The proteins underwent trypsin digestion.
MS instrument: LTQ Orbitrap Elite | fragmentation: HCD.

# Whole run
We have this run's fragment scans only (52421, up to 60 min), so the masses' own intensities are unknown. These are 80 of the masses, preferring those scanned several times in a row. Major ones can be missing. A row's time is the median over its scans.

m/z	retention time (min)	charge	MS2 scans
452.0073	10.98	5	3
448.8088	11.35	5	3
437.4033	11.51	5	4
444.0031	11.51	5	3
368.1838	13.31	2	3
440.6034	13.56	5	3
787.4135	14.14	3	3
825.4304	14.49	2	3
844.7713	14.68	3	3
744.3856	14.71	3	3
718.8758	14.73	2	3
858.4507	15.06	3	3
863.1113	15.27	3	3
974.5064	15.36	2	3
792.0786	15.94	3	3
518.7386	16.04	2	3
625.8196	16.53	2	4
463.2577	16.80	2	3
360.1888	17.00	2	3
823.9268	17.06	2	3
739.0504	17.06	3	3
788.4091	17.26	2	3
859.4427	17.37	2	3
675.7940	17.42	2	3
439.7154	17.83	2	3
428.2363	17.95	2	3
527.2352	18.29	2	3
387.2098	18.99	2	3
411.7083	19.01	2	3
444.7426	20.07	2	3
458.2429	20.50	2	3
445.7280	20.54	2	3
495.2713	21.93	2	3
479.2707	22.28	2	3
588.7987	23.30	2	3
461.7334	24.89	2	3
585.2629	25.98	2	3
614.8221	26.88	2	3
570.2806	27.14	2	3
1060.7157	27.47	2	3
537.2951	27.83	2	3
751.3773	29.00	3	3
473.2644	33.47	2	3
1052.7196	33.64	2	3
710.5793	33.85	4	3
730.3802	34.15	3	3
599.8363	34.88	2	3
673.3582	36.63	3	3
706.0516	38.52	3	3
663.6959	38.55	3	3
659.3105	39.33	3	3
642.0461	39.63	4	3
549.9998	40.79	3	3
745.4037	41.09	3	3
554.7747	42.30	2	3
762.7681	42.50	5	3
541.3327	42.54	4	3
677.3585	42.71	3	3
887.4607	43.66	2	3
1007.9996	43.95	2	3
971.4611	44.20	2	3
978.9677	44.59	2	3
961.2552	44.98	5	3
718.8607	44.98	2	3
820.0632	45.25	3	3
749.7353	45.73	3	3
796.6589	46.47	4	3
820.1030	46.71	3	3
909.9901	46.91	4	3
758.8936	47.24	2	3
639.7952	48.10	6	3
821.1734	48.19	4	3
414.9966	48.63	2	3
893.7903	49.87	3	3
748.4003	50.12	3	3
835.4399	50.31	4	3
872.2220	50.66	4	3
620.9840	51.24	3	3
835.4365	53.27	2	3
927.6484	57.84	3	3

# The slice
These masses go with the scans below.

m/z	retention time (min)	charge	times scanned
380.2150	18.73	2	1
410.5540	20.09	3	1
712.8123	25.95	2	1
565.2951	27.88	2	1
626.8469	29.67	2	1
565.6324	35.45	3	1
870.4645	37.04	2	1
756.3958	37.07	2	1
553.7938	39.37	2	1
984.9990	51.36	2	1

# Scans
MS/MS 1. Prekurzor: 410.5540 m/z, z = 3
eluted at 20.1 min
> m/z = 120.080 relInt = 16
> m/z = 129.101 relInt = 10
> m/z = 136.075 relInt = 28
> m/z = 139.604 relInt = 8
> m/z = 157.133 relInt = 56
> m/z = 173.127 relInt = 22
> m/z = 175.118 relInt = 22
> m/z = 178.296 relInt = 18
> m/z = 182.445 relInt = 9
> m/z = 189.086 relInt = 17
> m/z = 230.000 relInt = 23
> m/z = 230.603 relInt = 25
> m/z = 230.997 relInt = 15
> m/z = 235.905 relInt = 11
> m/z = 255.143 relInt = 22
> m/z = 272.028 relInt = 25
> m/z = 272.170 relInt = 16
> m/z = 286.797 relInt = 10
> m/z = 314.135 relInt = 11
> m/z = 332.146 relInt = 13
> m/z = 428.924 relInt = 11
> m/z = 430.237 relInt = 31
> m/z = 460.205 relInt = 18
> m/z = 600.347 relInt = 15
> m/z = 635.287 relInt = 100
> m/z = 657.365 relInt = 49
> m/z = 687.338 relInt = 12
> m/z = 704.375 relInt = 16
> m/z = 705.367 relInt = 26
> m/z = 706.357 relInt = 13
Fragment annotation:
* 175.118 = y1 +R
* 272.170 = y2 +P
* 430.237 = y4 +SA
* 600.347 = y6 +GL
* 657.365 = y7 +G
* 332.146 = b3 +HGH
* 460.205 = b4 +Q
* 230.603 = b4^2+
* 687.338 = b7 +LGG
* 255.143 = y2-NH3
* 314.135 = b3-H2O
Candidate peptides:
1. HGHQLGGLSAPR (prob. 0.99)

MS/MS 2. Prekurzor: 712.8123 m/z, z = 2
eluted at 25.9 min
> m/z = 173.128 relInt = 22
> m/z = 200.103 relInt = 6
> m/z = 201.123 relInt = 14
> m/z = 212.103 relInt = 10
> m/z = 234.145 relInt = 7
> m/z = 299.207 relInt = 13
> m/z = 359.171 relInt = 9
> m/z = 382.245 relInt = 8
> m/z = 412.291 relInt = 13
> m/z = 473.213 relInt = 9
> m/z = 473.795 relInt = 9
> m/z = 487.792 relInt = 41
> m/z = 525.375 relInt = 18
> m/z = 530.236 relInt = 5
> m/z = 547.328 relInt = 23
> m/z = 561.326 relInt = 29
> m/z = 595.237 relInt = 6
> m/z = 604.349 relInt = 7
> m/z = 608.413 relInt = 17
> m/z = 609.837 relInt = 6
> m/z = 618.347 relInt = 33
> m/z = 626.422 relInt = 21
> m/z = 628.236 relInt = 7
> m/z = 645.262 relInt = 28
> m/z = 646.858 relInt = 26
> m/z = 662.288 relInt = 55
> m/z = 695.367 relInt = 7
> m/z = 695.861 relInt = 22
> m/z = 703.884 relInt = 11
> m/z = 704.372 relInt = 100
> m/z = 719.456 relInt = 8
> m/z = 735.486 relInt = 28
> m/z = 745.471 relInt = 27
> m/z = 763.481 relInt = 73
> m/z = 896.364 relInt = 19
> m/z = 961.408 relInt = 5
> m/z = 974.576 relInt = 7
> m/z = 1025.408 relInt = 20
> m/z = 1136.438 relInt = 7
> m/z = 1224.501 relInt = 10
Fragment annotation:
* 234.145 = y2 +SK
* 896.364 = y8
* 1025.408 = y9 +E
* 1224.501 = y11 +AQ
* 201.123 = b2 +SL
* 961.408 = y9-CH4SO
* 1136.438 = y10-NH3
* 173.128 = a2
Candidate peptides:
1. SLAQEGM[Oxidation]DDLDSK (prob. 0.90)

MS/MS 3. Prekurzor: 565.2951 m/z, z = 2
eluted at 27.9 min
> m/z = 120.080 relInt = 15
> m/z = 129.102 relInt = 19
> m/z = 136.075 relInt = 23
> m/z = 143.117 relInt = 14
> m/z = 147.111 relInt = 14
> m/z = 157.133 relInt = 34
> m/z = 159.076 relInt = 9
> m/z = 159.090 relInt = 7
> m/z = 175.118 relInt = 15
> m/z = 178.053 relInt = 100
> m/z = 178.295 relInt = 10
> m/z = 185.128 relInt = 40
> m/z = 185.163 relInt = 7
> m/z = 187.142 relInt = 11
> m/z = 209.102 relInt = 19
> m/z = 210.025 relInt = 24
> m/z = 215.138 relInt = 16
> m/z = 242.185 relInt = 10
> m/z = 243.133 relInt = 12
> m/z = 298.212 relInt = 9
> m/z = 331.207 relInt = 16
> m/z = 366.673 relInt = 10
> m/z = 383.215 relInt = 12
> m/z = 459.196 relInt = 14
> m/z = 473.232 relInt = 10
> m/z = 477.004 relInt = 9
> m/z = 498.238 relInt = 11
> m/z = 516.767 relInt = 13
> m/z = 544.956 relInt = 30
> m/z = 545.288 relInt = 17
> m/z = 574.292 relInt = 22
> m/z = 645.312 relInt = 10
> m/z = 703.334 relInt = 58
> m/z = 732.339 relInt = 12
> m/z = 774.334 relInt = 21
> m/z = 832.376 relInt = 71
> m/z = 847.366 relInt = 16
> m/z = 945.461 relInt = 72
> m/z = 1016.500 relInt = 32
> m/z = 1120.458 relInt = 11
Fragment annotation:
* 175.118 = y1 +R
* 331.207 = y3 +GV
* 574.292 = y5 +QD
* 703.334 = y6 +E
* 832.376 = y7 +E
* 945.461 = y8 +L
* 473.232 = y8^2+
* 1016.500 = y9 +A
* 185.128 = b2 +LA
* 298.212 = b3 +L
* 157.133 = a2
* 215.138 = internal LE-CO
* 243.133 = internal LE
Candidate peptides:
1. LALEEQDGVR (prob. 0.99)

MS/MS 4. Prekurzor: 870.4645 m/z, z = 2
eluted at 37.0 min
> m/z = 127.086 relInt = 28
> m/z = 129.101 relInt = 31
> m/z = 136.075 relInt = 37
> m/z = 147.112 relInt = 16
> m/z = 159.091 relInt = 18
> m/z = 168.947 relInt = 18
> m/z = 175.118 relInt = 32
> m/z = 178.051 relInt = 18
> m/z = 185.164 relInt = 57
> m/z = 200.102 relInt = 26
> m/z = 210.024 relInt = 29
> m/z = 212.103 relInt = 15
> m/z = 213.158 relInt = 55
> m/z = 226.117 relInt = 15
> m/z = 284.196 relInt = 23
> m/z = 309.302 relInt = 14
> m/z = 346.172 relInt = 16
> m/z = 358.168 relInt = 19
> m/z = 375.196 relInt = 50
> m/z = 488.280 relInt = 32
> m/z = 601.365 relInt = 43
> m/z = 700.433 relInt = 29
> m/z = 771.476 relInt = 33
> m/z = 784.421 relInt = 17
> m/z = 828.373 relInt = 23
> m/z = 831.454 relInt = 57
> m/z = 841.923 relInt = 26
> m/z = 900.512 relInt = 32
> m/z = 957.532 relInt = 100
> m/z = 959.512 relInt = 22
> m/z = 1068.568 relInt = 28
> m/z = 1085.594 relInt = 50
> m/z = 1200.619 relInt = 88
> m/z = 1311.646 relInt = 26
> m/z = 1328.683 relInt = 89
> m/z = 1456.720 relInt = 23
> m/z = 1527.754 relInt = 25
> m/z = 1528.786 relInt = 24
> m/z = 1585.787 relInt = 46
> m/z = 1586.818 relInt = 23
Fragment annotation:
* 175.118 = y1 +R
* 375.196 = y3 +AE
* 488.280 = y4 +L
* 601.365 = y5 +L
* 700.433 = y6 +V
* 771.476 = y7 +A
* 900.512 = y8 +E
* 957.532 = y9 +G
* 1085.594 = y10 +Q
* 1200.619 = y11 +D
* 1328.683 = y12 +Q
* 1456.720 = y13 +Q
* 1527.754 = y14 +A
* 213.158 = b2 +VL
* 284.196 = b3 +A
* 358.168 = y3-NH3
* 1068.568 = y10-NH3
* 1311.646 = y12-NH3
* 185.164 = a2
* 200.102 = internal AQ
Candidate peptides:
1. VLAQQDQGEAVLLAER (prob. 0.99)

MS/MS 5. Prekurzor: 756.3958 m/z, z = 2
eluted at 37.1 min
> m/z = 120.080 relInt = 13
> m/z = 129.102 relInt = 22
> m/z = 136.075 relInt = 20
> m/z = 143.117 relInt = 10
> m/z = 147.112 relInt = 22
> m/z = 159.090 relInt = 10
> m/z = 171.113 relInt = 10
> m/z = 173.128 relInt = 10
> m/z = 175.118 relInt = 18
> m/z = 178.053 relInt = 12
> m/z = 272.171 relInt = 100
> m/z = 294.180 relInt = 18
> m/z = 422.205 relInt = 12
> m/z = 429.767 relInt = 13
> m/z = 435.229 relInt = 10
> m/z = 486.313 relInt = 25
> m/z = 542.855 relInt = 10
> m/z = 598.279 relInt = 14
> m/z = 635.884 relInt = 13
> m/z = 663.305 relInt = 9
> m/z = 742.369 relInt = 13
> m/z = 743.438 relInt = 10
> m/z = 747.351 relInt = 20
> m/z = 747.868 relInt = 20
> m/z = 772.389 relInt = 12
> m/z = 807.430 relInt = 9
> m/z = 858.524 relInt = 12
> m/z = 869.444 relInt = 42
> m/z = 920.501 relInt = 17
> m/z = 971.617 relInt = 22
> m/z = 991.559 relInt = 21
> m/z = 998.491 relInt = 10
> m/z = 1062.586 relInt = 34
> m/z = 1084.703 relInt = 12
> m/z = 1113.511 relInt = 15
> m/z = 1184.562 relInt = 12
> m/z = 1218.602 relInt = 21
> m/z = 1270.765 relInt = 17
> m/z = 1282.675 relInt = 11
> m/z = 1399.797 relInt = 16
Fragment annotation:
* 147.112 = y1 +K
* 294.180 = y2 +F
* 807.430 = y6
* 991.559 = y8 +AI
* 1062.586 = y9 +A
* 1282.675 = y11 +GY
* 1218.602 = b12
* 129.102 = y1-H2O
* 747.868 = p-NH3^2+
* 120.080 = imm. F
* 136.075 = imm. Y
Candidate peptides:
1. AGTGYAAIDRLEFK (prob. 0.90)

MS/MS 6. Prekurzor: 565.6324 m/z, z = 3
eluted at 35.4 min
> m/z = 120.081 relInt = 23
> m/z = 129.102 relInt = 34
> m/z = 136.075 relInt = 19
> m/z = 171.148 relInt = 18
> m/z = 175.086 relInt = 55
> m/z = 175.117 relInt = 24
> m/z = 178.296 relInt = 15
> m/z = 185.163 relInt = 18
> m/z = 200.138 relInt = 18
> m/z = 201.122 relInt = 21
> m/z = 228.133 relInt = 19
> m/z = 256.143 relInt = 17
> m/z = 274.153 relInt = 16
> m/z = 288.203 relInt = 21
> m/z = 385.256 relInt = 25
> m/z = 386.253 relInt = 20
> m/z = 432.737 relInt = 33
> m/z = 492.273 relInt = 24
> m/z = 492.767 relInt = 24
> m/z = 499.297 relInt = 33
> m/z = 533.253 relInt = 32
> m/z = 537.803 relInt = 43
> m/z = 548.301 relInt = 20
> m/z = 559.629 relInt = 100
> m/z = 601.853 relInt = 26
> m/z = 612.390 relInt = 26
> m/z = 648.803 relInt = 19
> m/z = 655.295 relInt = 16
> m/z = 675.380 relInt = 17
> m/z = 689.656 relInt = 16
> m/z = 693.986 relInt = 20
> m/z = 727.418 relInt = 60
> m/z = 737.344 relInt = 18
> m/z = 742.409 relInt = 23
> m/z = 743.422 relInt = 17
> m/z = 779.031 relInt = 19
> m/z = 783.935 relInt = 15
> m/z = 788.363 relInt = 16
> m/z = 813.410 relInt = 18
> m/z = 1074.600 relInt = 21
Fragment annotation:
* 175.117 = y1 +R
* 288.203 = y2 +L
* 385.256 = y3 +P
* 499.297 = y4 +N
* 612.390 = y5 +I
* 727.418 = y6 +D
* 432.737 = y7^2+ +H
* 1074.600 = y9 +PL
* 537.803 = y9^2+
* 601.853 = y10^2+ +K
* 675.380 = y11^2+ +F
* 813.410 = b7-H2O
* 533.253 = b9-H2O^2+
* 559.629 = p-H2O^3+
* 200.138 = internal IN-CO
* 228.133 = internal IN
* 120.081 = imm. F
Candidate peptides:
1. ESEFKPLHDINPLR (prob. 0.99)

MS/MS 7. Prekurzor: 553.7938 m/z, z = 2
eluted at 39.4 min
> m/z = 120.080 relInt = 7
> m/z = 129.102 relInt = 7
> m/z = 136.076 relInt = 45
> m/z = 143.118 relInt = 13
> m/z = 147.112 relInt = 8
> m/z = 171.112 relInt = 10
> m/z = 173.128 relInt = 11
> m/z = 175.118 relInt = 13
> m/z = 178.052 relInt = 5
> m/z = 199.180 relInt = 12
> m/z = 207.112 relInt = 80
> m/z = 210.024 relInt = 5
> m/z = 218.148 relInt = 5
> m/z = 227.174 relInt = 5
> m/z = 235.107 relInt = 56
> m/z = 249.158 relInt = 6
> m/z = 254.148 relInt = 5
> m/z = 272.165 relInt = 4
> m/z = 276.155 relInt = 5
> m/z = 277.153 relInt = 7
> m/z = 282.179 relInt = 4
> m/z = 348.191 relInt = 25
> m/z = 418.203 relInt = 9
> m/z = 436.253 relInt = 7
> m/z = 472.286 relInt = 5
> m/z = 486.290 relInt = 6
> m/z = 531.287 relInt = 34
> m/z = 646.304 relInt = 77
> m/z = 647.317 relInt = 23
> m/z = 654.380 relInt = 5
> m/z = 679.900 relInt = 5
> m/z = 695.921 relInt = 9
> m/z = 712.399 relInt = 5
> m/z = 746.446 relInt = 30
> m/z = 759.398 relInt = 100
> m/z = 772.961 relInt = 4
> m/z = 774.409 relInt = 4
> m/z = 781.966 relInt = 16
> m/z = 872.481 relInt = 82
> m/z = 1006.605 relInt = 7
Fragment annotation:
* 175.118 = y1 +R
* 418.203 = y3 +QD
* 531.287 = y4 +L
* 759.398 = y6 +LD
* 872.481 = y7 +L
* 235.107 = b2 +AY
* 348.191 = b3 +L
* 207.112 = a2
* 199.180 = internal LL-CO
* 227.174 = internal LL
* 249.158 = internal YL-CO
* 277.153 = internal YL
* 136.076 = imm. Y
Candidate peptides:
1. AYLLDLQDR (prob. 0.99)

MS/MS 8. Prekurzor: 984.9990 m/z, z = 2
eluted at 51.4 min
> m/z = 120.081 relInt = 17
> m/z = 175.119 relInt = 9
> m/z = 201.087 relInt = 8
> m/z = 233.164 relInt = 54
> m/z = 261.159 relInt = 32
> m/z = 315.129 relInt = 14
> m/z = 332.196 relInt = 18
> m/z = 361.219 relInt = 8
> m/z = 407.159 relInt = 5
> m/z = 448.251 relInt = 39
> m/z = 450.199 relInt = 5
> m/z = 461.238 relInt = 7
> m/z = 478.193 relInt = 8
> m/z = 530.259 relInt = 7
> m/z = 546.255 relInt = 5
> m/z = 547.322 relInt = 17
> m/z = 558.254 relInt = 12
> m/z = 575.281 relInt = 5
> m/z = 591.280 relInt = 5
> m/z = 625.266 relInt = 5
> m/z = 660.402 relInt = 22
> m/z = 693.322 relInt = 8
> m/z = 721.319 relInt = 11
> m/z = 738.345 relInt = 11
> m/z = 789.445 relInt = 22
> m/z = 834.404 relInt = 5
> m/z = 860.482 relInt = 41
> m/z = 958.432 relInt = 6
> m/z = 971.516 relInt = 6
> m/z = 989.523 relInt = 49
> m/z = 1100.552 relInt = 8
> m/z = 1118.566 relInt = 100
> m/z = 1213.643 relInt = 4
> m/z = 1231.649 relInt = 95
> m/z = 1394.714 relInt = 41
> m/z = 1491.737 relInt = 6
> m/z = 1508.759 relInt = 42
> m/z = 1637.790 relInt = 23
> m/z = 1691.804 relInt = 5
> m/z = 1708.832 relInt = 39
Fragment annotation:
* 175.119 = y1 +R
* 361.219 = y3 +SV
* 448.251 = y4 +S
* 547.322 = y5 +V
* 660.402 = y6 +L
* 789.445 = y7 +E
* 860.482 = y8 +A
* 989.523 = y9 +E
* 1118.566 = y10 +E
* 1231.649 = y11 +L
* 1394.714 = y12 +Y
* 1508.759 = y13 +N
* 1637.790 = y14 +E
* 1708.832 = y15 +A
* 261.159 = b2 +FI
* 332.196 = b3 +A
* 461.238 = b4 +E
* 575.281 = b5 +N
* 738.345 = b6 +Y
* 971.516 = y9-H2O
* 1100.552 = y10-H2O
* 1213.643 = y11-H2O
* 1491.737 = y13-NH3
* 1691.804 = y15-NH3
* 558.254 = b5-NH3
* 721.319 = b6-NH3
* 834.404 = b7-NH3
* 233.164 = a2
* 201.087 = internal AE
* 315.129 = internal AEN
* 478.193 = internal AENY
* 120.081 = imm. F
Candidate peptides:
1. FIAENYLEEAELVSSVR (prob. 0.99)

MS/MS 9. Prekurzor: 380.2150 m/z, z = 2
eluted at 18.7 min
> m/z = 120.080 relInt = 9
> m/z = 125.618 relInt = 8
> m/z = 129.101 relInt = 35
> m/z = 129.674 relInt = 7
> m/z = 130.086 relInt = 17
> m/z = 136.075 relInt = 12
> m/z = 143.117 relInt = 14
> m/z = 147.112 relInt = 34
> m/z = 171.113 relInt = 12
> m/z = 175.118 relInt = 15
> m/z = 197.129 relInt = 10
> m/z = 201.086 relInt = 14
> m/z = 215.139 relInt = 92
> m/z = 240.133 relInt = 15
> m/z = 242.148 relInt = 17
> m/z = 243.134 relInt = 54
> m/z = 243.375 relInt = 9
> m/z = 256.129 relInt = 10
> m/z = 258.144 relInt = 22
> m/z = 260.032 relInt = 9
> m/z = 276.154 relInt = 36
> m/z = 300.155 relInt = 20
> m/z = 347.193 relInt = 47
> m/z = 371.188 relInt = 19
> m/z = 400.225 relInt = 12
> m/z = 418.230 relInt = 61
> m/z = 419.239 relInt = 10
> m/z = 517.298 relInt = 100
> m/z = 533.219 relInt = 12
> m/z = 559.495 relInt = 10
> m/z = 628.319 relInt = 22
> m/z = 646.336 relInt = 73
Fragment annotation:
* 147.112 = y1 +K
* 276.154 = y2 +E
* 347.193 = y3 +A
* 418.230 = y4 +A
* 517.298 = y5 +V
* 646.336 = y6 +E
* 243.134 = b2 +IE
* 129.101 = y1-H2O
* 130.086 = y1-NH3
* 258.144 = y2-H2O
* 400.225 = y4-H2O
* 628.319 = y6-H2O
* 215.139 = a2
* 143.117 = internal VA-CO
* 171.113 = internal VA
* 201.086 = internal AE
* 242.148 = internal VAA
* 300.155 = internal EVA
Candidate peptides:
1. IEVAAEK (prob. 0.95)

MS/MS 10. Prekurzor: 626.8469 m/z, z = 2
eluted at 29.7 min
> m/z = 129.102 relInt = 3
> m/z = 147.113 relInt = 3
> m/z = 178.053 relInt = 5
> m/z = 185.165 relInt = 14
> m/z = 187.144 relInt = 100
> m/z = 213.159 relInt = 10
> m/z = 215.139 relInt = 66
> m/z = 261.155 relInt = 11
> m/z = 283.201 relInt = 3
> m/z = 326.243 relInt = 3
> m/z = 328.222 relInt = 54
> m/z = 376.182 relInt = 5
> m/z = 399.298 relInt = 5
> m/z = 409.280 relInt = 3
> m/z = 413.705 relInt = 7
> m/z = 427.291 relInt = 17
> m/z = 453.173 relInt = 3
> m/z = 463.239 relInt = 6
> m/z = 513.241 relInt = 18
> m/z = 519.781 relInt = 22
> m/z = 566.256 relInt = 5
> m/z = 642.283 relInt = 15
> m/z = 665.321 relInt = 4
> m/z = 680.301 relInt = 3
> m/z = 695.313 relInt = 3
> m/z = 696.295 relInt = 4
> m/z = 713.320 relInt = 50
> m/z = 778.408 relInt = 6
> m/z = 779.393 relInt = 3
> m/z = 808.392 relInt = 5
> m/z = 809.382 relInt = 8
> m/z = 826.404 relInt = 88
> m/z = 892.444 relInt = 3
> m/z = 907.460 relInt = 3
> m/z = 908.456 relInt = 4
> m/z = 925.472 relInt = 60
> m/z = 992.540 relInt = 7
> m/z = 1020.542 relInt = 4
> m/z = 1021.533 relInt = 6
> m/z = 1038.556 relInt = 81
Fragment annotation:
* 147.113 = y1 +K
* 261.155 = y2 +N
* 376.182 = y3 +D
* 513.241 = y4 +H
* 642.283 = y5 +E
* 713.320 = y6 +A
* 826.404 = y7 +I
* 413.705 = y7^2+
* 925.472 = y8 +V
* 463.239 = y8^2+
* 1038.556 = y9 +L
* 519.781 = y9^2+
* 215.139 = b2 +TI
* 328.222 = b3 +L
* 427.291 = b4 +V
* 992.540 = b9
* 129.102 = y1-H2O
* 695.313 = y6-H2O
* 696.295 = y6-NH3
* 808.392 = y7-H2O
* 809.382 = y7-NH3
* 907.460 = y8-H2O
* 1020.542 = y9-H2O
* 1021.533 = y9-NH3
* 409.280 = b4-H2O
* 187.144 = a2
* 399.298 = a4
* 185.165 = internal LV-CO
* 213.159 = internal LV
* 326.243 = internal ILV
* 453.173 = internal AEHD
Candidate peptides:
1. TILVIAEHDNK (prob. 0.99)

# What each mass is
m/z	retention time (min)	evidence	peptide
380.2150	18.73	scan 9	IEVAAEK
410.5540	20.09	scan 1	HGHQLGGLSAPR
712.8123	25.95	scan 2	SLAQEGM[Oxidation]DDLDSK
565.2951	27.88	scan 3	LALEEQDGVR
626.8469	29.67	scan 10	TILVIAEHDNK
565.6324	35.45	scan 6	ESEFKPLHDINPLR
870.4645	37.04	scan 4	VLAQQDQGEAVLLAER
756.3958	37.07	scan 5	AGTGYAAIDRLEFK
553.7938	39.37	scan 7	AYLLDLQDR
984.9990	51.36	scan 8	FIAENYLEEAELVSSVR